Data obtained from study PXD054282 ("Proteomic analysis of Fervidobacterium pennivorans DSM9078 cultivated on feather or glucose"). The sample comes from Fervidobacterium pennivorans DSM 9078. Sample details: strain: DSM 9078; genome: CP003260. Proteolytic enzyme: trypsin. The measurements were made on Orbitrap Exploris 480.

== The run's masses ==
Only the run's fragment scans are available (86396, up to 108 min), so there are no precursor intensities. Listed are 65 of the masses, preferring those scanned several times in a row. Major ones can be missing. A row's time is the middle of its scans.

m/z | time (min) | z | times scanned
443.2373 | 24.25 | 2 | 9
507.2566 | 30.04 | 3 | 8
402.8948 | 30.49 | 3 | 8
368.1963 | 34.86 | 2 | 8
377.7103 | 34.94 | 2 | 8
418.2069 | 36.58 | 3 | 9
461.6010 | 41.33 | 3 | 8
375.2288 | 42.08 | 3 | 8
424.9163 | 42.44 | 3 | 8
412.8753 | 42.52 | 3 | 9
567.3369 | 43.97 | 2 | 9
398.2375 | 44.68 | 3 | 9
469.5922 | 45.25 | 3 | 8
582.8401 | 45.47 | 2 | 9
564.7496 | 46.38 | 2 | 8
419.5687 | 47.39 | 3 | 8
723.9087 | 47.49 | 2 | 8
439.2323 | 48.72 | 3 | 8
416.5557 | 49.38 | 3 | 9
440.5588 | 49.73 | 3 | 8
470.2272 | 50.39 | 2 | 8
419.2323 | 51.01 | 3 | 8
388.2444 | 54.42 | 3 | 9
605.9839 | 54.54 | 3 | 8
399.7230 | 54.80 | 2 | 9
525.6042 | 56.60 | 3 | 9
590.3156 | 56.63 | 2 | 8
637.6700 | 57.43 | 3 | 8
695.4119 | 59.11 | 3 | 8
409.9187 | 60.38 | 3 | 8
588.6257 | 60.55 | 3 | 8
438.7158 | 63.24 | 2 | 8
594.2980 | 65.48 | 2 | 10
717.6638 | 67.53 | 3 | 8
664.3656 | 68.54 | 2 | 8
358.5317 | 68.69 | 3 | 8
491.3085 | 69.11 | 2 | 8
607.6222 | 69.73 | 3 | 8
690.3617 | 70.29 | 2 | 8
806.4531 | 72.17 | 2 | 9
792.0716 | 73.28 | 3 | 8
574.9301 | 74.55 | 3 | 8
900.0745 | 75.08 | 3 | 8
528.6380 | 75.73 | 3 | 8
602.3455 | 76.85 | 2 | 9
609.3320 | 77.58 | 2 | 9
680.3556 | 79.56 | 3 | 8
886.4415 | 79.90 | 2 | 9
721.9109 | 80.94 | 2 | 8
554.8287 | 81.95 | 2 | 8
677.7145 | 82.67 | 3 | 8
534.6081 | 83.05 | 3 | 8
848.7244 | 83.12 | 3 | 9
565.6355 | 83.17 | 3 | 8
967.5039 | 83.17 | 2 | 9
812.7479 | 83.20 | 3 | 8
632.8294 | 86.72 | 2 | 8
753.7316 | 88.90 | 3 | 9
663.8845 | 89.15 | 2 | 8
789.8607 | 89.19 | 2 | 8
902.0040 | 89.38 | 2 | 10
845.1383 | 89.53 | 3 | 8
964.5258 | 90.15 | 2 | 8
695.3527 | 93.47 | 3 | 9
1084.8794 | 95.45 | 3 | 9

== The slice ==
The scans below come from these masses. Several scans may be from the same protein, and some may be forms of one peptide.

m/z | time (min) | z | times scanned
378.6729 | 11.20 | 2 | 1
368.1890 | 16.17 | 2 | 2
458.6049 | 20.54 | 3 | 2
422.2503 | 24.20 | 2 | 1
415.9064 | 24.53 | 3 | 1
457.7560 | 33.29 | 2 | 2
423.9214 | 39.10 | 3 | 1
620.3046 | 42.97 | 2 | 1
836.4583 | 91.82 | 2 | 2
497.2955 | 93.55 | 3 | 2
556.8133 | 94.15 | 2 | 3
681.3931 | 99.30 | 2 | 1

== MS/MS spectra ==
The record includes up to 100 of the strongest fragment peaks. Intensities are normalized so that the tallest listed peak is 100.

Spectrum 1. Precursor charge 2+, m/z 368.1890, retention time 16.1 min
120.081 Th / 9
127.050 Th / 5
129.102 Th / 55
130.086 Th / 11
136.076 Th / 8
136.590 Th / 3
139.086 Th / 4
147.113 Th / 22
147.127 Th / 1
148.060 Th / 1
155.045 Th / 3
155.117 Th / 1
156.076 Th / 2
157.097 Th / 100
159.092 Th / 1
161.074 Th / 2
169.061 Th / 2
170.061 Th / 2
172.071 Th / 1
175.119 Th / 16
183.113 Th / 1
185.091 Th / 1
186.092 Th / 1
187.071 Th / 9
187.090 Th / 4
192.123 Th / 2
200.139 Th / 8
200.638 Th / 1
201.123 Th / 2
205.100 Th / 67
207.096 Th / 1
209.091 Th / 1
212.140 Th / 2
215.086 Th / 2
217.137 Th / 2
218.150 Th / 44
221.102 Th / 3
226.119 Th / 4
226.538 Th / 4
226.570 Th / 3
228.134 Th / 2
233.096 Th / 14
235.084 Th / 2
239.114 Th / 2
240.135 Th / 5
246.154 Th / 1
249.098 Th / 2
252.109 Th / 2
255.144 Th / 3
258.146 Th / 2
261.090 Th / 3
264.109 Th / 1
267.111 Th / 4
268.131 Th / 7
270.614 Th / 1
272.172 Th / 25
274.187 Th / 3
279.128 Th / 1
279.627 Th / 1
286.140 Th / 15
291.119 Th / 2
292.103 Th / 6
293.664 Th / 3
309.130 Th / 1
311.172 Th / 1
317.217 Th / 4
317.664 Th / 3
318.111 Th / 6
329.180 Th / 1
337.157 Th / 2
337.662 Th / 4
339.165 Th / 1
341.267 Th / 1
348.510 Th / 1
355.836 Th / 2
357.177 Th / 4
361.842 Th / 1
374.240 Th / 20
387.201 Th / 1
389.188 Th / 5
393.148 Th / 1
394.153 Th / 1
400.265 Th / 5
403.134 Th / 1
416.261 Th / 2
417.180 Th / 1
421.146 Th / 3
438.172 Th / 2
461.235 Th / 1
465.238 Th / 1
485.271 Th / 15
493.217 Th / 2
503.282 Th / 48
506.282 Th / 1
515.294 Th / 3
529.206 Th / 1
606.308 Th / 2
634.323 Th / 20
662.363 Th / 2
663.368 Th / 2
Candidate: TMEGVAK
Confidence: probable
From: Phosphate acyltransferase (plsX, H9UCB5)
Fragment ions:
- y1-H2O, 129.102
- y1-NH3, 130.086
- y1, 147.113
- y2-H2O, 200.139
- y2-NH3, 201.123
- a2, 205.100
- b2-H2O, 215.086
- y2, 218.150
- int. GVA, 228.134
- b2, 233.096
- int. EGV-H2O, 268.131
- int. EGV, 286.140
- y3, 317.217
- y6 2+, 317.664
- int. MEG, 318.111
- int. EGVA, 357.177
- y4, 374.240
- int. MEGV, 417.180
- y5-H2O, 485.271
- y5, 503.282
- y6, 634.323

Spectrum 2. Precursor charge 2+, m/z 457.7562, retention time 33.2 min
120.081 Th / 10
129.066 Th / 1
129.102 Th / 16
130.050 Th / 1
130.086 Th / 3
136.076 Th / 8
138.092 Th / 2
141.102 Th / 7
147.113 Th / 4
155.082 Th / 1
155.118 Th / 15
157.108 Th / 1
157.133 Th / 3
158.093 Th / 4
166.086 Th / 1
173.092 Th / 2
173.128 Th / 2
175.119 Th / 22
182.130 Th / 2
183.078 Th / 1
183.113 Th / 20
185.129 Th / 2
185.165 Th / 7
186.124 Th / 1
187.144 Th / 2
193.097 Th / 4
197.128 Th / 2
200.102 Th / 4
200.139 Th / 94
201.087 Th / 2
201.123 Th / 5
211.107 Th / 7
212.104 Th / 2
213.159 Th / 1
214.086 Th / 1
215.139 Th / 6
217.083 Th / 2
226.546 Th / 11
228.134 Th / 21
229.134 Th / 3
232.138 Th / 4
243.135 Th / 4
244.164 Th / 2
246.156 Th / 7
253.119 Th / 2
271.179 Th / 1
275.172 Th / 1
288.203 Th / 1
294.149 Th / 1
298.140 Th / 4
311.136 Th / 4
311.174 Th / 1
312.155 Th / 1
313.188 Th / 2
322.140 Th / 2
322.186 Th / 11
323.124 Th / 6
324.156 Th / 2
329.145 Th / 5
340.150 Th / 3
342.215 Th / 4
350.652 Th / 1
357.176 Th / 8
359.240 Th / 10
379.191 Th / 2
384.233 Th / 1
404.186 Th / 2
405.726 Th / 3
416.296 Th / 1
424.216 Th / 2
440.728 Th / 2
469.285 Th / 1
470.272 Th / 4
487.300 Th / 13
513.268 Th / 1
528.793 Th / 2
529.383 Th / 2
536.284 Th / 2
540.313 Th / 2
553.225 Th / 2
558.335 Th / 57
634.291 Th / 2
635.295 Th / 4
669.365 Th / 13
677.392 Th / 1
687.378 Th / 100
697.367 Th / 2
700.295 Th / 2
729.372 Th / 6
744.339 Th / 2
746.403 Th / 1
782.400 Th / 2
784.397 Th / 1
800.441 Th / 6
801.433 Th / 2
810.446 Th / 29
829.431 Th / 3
Candidate: NLEAQLAR
Confidence: secure
From: Phosphate acyltransferase (plsX, H9UCB5)
Fragment ions:
- y1-H2O, 157.108
- int. LA-CO, 157.133
- y1-NH3, 158.093
- int. EA-CO, 173.092
- y1, 175.119
- int. EA-H2O, 183.078
- int. LA, 185.129
- int. AQ, 200.102
- a2, 200.139
- int. EA, 201.087
- b2-NH3, 211.107
- int. LE-CO, 215.139
- b2, 228.134
- int. LE, 243.135
- y2, 246.156
- int. EAQ-H2O, 311.136
- int. AQL, 313.188
- int. EAQ, 329.145
- b3-NH3, 340.150
- y3-NH3, 342.215
- b3, 357.176
- y3, 359.240
- y4-H2O, 469.285
- y4-NH3, 470.272
- y4, 487.300
- y5, 558.335
- y6, 687.378

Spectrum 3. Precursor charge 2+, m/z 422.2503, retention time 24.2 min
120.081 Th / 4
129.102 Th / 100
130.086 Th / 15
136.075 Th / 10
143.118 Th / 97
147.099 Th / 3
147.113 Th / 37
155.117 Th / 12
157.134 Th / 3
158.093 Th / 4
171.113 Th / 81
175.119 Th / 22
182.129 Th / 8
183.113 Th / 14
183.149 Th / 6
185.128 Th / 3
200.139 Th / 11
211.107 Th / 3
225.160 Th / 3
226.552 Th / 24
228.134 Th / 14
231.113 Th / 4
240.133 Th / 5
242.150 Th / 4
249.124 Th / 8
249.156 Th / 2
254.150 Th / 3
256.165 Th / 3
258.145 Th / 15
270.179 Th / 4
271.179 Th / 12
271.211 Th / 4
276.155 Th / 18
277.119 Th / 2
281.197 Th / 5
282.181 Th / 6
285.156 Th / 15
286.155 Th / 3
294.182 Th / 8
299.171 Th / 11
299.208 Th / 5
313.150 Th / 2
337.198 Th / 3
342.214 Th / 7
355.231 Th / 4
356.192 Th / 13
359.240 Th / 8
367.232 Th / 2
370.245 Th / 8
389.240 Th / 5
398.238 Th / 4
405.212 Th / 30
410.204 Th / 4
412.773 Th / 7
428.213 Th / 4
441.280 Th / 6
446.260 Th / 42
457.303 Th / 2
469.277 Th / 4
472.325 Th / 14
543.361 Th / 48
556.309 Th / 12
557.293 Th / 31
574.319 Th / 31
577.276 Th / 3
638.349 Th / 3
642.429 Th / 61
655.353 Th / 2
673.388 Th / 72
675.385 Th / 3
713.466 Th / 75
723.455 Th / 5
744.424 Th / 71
Candidate: VAVQGIEK
Confidence: secure
From: Phosphate acyltransferase (plsX, H9UCB5)
Fragment ions:
- y1-H2O, 129.102
- y1-NH3, 130.086
- a2, 143.118
- y1, 147.113
- b2, 171.113
- int. VQ, 228.134
- y2-H2O, 258.145
- b3, 270.179
- y2, 276.155
- int. VQG, 285.156
- int. AVQ, 299.171
- y6 2+, 337.198
- int. AVQG, 356.192
- y3, 389.240
- b4, 398.238
- int. QGIE, 428.213
- y4, 446.260
- y5-H2O, 556.309
- y5-NH3, 557.293
- y5, 574.319
- y6, 673.388
- y7, 744.424
Another precursor seems to contribute: KAVAIAIR [z=2] - y1 175.119, b2 200.139, b3 299.208, y3 359.240, b4 370.245, y4 472.325, y5 543.361, y6 642.429, y7 713.466

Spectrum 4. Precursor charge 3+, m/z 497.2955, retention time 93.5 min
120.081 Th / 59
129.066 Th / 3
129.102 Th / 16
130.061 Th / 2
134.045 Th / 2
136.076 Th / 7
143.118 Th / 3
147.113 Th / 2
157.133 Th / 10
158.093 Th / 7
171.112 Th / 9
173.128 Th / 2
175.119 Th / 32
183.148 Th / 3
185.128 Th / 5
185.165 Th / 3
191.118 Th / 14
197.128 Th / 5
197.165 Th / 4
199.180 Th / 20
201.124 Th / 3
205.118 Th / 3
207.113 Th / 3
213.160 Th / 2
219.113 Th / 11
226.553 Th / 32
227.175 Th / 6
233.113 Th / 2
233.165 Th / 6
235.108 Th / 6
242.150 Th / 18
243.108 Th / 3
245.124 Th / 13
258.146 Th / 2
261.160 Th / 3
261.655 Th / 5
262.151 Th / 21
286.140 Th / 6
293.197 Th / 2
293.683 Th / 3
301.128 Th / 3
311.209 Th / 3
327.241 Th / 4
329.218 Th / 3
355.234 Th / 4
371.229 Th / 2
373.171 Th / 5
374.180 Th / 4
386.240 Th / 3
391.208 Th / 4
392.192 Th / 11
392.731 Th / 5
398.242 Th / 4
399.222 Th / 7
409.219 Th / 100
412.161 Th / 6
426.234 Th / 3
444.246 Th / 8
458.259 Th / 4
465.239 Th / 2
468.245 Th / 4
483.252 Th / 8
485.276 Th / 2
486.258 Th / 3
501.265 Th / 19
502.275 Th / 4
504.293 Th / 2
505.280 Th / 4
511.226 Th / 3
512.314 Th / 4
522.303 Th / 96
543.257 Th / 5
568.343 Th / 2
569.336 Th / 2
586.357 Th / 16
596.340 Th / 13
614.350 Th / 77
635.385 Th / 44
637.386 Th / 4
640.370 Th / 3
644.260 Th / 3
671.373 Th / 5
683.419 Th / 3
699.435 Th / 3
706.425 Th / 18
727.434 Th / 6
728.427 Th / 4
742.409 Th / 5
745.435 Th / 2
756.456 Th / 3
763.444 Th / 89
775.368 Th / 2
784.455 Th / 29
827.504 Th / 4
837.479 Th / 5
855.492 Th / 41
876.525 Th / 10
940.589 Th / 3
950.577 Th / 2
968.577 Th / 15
Candidate: KSIDGIIGALIFSR
Confidence: secure
From: Phosphate acyltransferase (plsX, H9UCB5)
Fragment ions:
- F immonium, 120.081
- int. GA, 129.066
- int. GI-CO, 143.118
- int. AL-CO, 157.133
- y1-NH3, 158.093
- int. GI, 171.112
- int. SI-CO, 173.128
- y1, 175.119
- int. AL, 185.128
- int. II-CO, 199.180
- int. SI, 201.124
- int. FS-CO, 207.113
- int. II, 227.175
- int. IF-CO, 233.165
- int. FS, 235.108
- int. IGA, 242.150
- y2-NH3, 245.124
- int. IF, 261.160
- y4 2+, 261.655
- y2, 262.151
- int. IDG, 286.140
- b3-H2O, 311.209
- b3, 329.218
- int. IIGA, 355.234
- int. SIDG, 373.171
- y3-H2O, 391.208
- y3-NH3, 392.192
- b8 2+, 392.731
- int. IDGI, 399.222
- y3, 409.219
- b4-H2O, 426.234
- b4, 444.246
- b5-H2O, 483.252
- b5, 501.265
- y4-H2O, 504.293
- y4-NH3, 505.280
- y4, 522.303
- a6, 586.357
- b6-H2O, 596.340
- b6, 614.350
- y5, 635.385
- a7, 699.435
- y6, 706.425
- b7, 727.434
- y7-H2O, 745.435
- a8, 756.456
- y7, 763.444
- b8, 784.455
- b9-H2O, 837.479
- b9, 855.492
- y8, 876.525
- b10, 968.577

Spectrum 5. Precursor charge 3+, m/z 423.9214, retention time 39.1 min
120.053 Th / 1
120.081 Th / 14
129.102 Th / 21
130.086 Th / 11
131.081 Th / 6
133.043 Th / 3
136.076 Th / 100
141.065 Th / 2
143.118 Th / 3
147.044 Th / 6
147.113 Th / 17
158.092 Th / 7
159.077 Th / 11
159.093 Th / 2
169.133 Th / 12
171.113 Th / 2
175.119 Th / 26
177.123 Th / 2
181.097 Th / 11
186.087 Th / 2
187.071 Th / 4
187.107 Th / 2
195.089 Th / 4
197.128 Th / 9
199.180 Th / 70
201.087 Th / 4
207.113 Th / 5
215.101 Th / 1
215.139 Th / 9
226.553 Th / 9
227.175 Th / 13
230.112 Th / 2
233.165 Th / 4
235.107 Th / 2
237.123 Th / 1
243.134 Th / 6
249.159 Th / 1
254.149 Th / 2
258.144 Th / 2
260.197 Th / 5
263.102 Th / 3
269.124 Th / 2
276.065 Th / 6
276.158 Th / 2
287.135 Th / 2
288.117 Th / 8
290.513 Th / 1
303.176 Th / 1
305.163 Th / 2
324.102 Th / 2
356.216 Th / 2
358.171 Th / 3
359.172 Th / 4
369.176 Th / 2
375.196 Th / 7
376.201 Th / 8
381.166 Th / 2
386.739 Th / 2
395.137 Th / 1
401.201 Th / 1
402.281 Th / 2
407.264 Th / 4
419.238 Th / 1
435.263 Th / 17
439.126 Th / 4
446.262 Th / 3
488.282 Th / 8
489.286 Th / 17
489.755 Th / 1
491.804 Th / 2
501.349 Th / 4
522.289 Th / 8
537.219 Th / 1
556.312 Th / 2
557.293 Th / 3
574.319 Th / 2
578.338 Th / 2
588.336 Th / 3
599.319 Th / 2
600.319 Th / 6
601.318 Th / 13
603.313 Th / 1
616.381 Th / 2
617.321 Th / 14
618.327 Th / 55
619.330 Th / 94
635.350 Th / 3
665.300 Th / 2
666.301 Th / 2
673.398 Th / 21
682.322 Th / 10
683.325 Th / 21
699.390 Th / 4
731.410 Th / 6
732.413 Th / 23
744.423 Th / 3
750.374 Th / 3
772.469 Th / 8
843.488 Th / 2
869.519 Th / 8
Against scan 3, the neutral mass is about 426.26 Da heavier. The peaks in common include that scan's y1, y2, y4, y5, y6 and y7.
Candidate: NALKVAVQGIEK
Confidence: probable
From: Phosphate acyltransferase (plsX, H9UCB5)
Fragment ions:
- y1-H2O, 129.102
- y1-NH3, 130.086
- y1, 147.113
- a2, 158.092
- b2, 186.087
- y2-H2O, 258.144
- y2, 276.158
- y4, 446.262
- b10-NH3 2+, 489.286
- y5-H2O, 556.312
- y5-NH3, 557.293
- y5, 574.319
- y6, 673.398
- y7, 744.423
- y8, 843.488

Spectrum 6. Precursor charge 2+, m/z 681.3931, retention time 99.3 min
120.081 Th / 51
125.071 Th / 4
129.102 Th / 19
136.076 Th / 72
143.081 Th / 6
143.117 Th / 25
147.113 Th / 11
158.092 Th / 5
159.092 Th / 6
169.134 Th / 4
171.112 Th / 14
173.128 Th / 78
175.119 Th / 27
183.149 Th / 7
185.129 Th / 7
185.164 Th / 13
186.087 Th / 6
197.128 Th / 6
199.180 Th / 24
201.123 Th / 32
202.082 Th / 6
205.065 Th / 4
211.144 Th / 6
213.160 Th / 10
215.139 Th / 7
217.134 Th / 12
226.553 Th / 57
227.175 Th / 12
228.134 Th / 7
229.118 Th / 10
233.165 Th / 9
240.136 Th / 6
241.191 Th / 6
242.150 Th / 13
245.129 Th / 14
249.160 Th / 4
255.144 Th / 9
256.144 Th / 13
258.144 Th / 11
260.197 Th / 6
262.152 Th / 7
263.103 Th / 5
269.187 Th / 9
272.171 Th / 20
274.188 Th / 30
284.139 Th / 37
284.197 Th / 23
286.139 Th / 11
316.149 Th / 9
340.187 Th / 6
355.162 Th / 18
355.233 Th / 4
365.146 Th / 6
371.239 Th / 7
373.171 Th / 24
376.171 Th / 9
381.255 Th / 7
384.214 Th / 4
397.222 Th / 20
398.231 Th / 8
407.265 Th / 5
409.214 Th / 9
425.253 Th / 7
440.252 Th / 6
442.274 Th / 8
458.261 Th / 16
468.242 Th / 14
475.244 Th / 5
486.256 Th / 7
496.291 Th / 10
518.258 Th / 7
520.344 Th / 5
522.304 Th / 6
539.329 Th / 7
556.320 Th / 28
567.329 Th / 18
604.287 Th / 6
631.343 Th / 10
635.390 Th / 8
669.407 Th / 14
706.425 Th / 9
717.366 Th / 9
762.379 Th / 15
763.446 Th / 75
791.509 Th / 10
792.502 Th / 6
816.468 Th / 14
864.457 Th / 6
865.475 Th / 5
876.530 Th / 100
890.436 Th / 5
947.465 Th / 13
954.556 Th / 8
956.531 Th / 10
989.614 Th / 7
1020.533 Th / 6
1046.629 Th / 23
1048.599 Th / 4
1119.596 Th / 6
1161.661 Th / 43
Compared with scan 4, the neutral mass is about 128.09 Da lighter. The peaks in common include scan 4's y1, y2, y3, y4, y5, y6, y7 and y8. Shifted by that mass: that scan's b3 to 201.123 (b2 here), b4 to 316.149 (b3 here), b5 to 373.171 (b4 here), b6 to 486.256 (b5 here).
Candidate: SIDGIIGALIFSR
Confidence: secure
From: Phosphate acyltransferase (plsX, H9UCB5)
Fragment ions:
- F immonium, 120.081
- y1-NH3, 158.092
- a2, 173.128
- y1, 175.119
- b2, 201.123
- int. IGA, 242.150
- y2, 262.152
- int. GII, 284.197
- int. IDG, 286.139
- b3, 316.149
- b4-H2O, 355.162
- int. IIGA, 355.233
- b4, 373.171
- y3, 409.214
- a5, 458.261
- b5-H2O, 468.242
- b5, 486.256
- y4, 522.304
- y5, 635.390
- y6, 706.425
- y7, 763.446
- y8, 876.530
- y9, 989.614
- y10, 1046.629
- y11, 1161.661

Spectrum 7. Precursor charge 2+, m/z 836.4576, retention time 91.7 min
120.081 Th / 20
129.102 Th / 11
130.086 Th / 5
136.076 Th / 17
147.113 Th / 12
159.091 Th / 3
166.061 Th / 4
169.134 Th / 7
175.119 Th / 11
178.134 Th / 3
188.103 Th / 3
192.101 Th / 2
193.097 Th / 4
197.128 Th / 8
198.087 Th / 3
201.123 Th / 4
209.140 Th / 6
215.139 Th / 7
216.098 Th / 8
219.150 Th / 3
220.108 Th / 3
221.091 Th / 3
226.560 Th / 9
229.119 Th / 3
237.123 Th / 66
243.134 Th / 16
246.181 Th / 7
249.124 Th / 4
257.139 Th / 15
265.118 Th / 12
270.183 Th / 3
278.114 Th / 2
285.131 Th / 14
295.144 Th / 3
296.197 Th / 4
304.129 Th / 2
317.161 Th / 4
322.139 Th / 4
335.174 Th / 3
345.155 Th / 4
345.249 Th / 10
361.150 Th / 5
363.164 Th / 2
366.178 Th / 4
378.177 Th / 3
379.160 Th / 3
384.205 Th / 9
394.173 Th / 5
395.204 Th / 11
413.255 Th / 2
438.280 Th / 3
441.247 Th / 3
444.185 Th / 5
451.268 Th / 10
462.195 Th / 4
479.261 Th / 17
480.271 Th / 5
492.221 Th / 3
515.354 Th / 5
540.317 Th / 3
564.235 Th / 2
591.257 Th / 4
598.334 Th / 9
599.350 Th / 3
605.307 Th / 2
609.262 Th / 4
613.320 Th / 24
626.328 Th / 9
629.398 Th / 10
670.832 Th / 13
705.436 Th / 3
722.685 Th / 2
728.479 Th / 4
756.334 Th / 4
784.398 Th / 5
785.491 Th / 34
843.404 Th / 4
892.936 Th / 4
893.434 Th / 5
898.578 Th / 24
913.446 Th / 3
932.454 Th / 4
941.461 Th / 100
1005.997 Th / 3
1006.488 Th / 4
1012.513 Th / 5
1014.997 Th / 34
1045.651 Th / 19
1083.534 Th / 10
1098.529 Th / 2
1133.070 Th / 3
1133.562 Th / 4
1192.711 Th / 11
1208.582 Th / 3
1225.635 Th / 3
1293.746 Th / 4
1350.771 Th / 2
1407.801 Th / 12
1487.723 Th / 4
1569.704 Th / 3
Candidate: TYGGTFFLGVNGIVVK
Confidence: secure
From: Phosphate acyltransferase (plsX, H9UCB5)
Fragment ions:
- F immonium, 120.081
- y1-H2O, 129.102
- y1-NH3, 130.086
- Y immonium, 136.076
- y1, 147.113
- int. GGT-H2O, 198.087
- int. GGT, 216.098
- a2, 237.123
- y2, 246.181
- b2, 265.118
- int. LGV, 270.183
- int. YGG, 278.114
- b3-H2O, 304.129
- b3, 322.139
- y3, 345.249
- b4-H2O, 361.150
- int. GGTF, 363.164
- b4, 379.160
- b5-H2O, 462.195
- y5, 515.354
- b6-H2O, 609.262
- y6, 629.398
- y7, 728.479
- b7-H2O, 756.334
- y8, 785.491
- y9, 898.578
- y10, 1045.651
- y11, 1192.711
- y12, 1293.746
- y13, 1350.771
- y14, 1407.801

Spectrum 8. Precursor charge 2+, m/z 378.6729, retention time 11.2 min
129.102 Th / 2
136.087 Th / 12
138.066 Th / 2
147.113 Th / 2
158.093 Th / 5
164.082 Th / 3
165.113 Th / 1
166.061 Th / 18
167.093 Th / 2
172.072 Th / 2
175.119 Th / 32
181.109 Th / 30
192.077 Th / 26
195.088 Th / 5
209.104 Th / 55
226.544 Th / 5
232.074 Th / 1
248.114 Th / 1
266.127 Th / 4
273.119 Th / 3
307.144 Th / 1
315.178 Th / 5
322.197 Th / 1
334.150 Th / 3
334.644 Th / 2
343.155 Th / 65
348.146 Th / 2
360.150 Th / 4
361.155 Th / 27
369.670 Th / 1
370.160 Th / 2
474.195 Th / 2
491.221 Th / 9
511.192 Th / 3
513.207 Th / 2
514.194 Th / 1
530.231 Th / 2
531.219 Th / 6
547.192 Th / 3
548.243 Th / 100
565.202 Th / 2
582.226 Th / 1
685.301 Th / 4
Candidate: AHGNSDR
Confidence: favoured
From: Phosphate acyltransferase (plsX, H9UCB5), if the peptide is right
Fragment ions:
- y1-NH3, 158.093
- int. HG-CO, 167.093
- int. GN, 172.072
- y1, 175.119
- a2, 181.109
- int. HG, 195.088
- b2, 209.104
- b3-H2O, 248.114
- b3, 266.127
- y2-NH3, 273.119
- y6-H2O 2+, 334.150
- y6-NH3 2+, 334.644
- y6 2+, 343.155
- y3-NH3, 360.150
- prec-H2O 2+, 369.670
- prec-NH3 2+, 370.160
- y4-NH3, 474.195
- y4, 491.221
- y5-H2O, 530.231
- y5-NH3, 531.219
- y5, 548.243
- b6-NH3, 565.202
- b6, 582.226
- y6, 685.301

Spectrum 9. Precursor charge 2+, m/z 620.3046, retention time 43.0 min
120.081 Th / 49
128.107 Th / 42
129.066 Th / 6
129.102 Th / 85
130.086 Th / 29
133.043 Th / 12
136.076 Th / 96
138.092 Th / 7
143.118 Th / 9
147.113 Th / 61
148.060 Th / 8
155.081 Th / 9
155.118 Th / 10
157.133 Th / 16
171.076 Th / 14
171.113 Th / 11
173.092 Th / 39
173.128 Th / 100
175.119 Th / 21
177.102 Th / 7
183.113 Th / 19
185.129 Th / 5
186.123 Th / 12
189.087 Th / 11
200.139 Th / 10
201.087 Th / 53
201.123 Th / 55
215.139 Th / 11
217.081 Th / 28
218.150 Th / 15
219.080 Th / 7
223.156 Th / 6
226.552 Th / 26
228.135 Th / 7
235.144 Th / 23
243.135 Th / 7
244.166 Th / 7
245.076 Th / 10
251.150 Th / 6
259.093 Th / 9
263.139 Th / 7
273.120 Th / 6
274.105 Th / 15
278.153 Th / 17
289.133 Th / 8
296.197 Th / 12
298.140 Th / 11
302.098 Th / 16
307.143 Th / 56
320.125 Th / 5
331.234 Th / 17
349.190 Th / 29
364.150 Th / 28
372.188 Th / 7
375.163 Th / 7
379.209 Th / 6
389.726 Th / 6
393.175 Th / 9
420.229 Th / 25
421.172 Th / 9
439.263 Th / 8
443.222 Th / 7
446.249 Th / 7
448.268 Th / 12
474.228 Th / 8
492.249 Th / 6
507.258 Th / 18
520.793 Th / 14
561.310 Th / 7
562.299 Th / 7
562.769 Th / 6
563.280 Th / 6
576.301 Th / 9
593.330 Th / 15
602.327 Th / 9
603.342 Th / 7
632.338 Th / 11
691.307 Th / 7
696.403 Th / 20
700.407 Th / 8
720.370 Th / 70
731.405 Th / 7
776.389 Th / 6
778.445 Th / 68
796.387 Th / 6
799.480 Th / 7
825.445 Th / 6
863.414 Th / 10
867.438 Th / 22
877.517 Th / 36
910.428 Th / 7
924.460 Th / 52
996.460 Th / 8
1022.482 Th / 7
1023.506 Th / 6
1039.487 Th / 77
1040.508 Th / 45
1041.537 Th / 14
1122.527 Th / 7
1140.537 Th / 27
Candidate: VTDGFTGNVAMK
Confidence: secure
From: Phosphate acyltransferase (plsX, H9UCB5)
Fragment ions:
- F immonium, 120.081
- y1-H2O, 129.102
- y1-NH3, 130.086
- y1, 147.113
- a2, 173.128
- b2-H2O, 183.113
- b2, 201.123
- int. TGN, 273.120
- int. TDG, 274.105
- y2, 278.153
- b3-H2O, 298.140
- int. DGF, 320.125
- y3, 349.190
- int. TGNV, 372.188
- int. TDGF, 421.172
- y5, 562.299
- y7, 720.370
- y8, 867.438
- y9, 924.460
- y10, 1039.487
- y11-H2O, 1122.527
- y11, 1140.537

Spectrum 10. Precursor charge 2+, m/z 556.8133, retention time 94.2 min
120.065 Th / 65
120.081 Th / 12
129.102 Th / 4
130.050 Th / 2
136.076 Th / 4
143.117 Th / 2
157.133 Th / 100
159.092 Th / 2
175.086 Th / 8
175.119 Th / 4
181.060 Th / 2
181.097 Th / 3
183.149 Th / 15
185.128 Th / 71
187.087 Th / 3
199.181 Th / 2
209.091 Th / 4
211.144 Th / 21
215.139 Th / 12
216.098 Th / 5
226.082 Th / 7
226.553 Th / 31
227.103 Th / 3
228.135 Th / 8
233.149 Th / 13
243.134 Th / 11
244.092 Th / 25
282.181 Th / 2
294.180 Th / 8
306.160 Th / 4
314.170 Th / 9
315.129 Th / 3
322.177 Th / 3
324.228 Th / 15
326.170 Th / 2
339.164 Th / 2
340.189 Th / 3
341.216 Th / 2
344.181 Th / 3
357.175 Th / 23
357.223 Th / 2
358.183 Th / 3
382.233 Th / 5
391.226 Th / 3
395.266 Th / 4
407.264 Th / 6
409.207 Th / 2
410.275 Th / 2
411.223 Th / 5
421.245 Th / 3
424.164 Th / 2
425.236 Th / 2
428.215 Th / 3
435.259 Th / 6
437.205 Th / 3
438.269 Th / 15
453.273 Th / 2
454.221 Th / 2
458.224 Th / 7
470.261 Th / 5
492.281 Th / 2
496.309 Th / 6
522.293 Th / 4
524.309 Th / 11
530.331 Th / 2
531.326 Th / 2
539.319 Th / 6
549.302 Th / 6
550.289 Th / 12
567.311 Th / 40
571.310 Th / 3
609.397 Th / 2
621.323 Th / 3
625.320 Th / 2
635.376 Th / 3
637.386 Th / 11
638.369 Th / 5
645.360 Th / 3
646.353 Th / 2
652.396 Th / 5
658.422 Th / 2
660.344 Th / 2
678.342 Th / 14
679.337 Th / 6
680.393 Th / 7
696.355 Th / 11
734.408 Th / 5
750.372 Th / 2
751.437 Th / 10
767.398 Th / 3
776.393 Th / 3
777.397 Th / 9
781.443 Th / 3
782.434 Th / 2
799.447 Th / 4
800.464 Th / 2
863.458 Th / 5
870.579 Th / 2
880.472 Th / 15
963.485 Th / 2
Candidate: not identified

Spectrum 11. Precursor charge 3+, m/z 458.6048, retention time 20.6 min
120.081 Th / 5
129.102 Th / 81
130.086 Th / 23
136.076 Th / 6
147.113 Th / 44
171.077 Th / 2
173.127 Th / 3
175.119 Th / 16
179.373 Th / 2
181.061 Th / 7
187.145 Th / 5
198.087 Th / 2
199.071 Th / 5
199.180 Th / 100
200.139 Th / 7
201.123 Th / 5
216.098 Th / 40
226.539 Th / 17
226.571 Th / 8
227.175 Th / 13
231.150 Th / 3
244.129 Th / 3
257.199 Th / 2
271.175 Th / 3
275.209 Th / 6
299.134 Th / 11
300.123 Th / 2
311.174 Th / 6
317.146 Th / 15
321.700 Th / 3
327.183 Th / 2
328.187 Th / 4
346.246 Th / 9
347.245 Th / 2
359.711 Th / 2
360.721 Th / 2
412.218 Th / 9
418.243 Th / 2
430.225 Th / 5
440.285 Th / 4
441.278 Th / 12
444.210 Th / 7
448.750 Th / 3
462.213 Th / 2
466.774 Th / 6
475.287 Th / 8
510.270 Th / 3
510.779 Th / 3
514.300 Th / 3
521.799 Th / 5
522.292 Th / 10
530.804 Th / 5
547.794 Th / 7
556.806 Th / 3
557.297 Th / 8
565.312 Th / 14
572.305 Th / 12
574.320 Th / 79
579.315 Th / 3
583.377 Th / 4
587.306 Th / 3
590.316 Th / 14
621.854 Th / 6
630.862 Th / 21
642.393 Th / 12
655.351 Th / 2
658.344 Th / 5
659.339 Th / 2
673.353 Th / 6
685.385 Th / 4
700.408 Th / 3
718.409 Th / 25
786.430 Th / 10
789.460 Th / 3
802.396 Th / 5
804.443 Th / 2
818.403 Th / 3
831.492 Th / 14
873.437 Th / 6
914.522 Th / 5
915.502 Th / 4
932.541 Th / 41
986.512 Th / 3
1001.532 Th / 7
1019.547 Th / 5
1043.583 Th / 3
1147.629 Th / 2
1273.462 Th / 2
Candidate: LISQTIKDEAKK
Confidence: secure
From: Phosphate acyltransferase (plsX, H9UCB5)
Fragment ions:
- y1-H2O, 129.102
- y1-NH3, 130.086
- y1, 147.113
- int. IS-CO, 173.127
- int. SQ-H2O, 198.087
- a2, 199.180
- int. AK, 200.139
- int. IS, 201.123
- int. SQ, 216.098
- b2, 227.175
- int. KD, 244.129
- y2-H2O, 257.199
- y2, 275.209
- int. SQT-H2O, 299.134
- int. SQT, 317.146
- y3, 346.246
- y6 2+, 359.711
- int. KDEA, 444.210
- y8 2+, 466.774
- y4, 475.287
- y9-H2O 2+, 521.799
- y9-NH3 2+, 522.292
- y9 2+, 530.804
- y10-H2O 2+, 565.312
- y5-H2O, 572.305
- y10 2+, 574.320
- y5, 590.316
- y11-H2O 2+, 621.854
- y11 2+, 630.862
- y6, 718.409
- y7, 831.492
- y8, 932.541
- y10, 1147.629

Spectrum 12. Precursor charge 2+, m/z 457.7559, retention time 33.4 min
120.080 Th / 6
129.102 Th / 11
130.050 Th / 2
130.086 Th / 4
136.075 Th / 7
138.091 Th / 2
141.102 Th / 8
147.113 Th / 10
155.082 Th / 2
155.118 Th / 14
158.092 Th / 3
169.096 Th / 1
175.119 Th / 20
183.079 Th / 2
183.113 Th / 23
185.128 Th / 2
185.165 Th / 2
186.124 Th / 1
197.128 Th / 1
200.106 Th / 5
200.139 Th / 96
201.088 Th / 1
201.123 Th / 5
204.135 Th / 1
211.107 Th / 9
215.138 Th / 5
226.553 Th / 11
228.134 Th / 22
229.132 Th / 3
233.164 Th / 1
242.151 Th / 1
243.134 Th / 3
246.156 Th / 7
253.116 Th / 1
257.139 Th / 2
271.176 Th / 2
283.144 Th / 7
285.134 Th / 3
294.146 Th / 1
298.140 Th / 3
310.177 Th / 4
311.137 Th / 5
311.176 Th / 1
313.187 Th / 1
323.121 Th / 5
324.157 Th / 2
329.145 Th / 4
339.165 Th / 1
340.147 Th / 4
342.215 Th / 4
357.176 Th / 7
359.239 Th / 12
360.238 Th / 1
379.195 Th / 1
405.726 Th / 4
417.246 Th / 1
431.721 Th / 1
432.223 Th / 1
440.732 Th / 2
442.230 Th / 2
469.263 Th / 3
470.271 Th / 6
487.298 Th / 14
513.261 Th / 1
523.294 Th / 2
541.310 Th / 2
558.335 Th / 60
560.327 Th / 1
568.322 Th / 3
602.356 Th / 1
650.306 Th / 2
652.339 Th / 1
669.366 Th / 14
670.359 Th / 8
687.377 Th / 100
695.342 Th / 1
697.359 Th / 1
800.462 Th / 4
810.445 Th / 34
Same precursor as scan 2 and at about the same time. Recurring here: that scan's b2, b3, y1, y2, y3, y4, y5 and y6.
Candidate: NLEAQLAR
Confidence: secure
From: Phosphate acyltransferase (plsX, H9UCB5)
Fragment ions:
- y1-NH3, 158.092
- y1, 175.119
- int. LA, 185.128
- a2, 200.139
- int. EA, 201.088
- b2-NH3, 211.107
- int. LE-CO, 215.138
- b2, 228.134
- y2-NH3, 229.132
- int. QL, 242.151
- int. LE, 243.134
- y2, 246.156
- int. AQL, 313.187
- int. EAQ, 329.145
- b3-H2O, 339.165
- b3-NH3, 340.147
- y3-NH3, 342.215
- b3, 357.176
- y3, 359.239
- int. LEAQ, 442.230
- y4-NH3, 470.271
- y4, 487.298
- y5-NH3, 541.310
- y5, 558.335
- y6, 687.377
- y7, 800.462

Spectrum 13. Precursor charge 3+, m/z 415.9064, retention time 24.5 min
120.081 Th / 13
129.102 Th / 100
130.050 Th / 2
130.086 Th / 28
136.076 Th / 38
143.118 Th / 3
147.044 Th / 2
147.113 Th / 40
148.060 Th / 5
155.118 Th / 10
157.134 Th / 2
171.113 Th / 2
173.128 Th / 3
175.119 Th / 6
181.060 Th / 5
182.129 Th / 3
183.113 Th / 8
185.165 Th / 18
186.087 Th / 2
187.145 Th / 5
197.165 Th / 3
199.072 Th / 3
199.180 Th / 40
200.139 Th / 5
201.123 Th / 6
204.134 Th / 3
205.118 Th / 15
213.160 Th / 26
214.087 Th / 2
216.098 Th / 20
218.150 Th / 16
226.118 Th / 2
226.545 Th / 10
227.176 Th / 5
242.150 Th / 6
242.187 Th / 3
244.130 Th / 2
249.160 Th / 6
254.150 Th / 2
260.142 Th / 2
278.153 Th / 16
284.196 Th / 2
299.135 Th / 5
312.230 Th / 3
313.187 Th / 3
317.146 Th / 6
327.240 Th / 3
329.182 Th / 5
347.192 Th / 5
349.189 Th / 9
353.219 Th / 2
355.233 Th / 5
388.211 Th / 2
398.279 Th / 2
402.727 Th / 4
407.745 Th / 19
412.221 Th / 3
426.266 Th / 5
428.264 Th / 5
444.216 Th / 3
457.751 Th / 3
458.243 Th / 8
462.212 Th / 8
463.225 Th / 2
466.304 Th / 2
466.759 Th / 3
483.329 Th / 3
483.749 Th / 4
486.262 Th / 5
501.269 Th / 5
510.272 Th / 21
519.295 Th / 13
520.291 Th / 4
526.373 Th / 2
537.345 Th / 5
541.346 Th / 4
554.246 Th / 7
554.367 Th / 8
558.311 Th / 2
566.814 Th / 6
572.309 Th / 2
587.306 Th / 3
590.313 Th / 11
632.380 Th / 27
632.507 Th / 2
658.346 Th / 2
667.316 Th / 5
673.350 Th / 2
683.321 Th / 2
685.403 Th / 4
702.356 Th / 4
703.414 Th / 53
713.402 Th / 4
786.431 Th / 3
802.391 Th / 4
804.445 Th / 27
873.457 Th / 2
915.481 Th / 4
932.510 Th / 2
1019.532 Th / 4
Relative to scan 11, the neutral mass is about 128.10 Da lighter. Recurring here: that scan's b2 and y1. Moved by the same mass, divided by the ion's charge: that scan's y3 to 218.150 (y2 here), y4 to 347.192 (y3 here), y6 to 590.313 (y5 here), y8 to 804.445 (y7 here), y8 2+ to 402.727 (y7 2+ here).
Candidate: LISQTIKDEAK
Confidence: secure
From: Phosphate acyltransferase (plsX, H9UCB5)
Fragment ions:
- y1-H2O, 129.102
- y1-NH3, 130.086
- y1, 147.113
- a2, 199.180
- y2-NH3, 201.123
- y2, 218.150
- b2, 227.176
- int. SQT-H2O, 299.135
- int. SQT, 317.146
- y3-H2O, 329.182
- y3, 347.192
- y7 2+, 402.727
- y8-H2O 2+, 457.751
- y8-NH3 2+, 458.243
- y8 2+, 466.759
- y9-H2O 2+, 501.269
- y9 2+, 510.272
- y10 2+, 566.814
- y5-H2O, 572.309
- y5, 590.313
- y7-H2O, 786.431
- y7, 804.445
- y8-NH3, 915.481
- y8, 932.510
- y9, 1019.532
Another precursor seems to contribute: KALGLAMK [z=2] - b2 200.139, y2 278.153, y3 349.189, b5 483.329, y5 519.295, b6 554.367, y6 632.380, b7 685.403, y7 703.414

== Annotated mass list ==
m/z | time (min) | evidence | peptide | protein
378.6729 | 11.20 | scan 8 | AHGNSDR (uncertain) | plsX, if the peptide is right
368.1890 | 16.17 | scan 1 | TMEGVAK | plsX
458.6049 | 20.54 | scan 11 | LISQTIKDEAKK | plsX
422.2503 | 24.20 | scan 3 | VAVQGIEK | plsX
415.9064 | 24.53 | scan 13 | LISQTIKDEAK | plsX
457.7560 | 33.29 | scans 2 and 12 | NLEAQLAR | plsX
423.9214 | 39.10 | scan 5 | NALKVAVQGIEK | plsX
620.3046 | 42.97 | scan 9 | VTDGFTGNVAMK | plsX
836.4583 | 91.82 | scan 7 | TYGGTFFLGVNGIVVK | plsX
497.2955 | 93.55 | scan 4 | KSIDGIIGALIFSR | plsX
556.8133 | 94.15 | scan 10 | unassigned | -
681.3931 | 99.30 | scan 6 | SIDGIIGALIFSR | plsX

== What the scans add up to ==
- Scans 1, 2, 3, 4, 5, 6, 7, 9, 11, 12 and 13: 10 peptides of Phosphate acyltransferase (plsX, H9UCB5). These scans cover residues 225-268, 281-296, 308-319 and 324-331 of its 333 residues. Scan 8 may belong here too.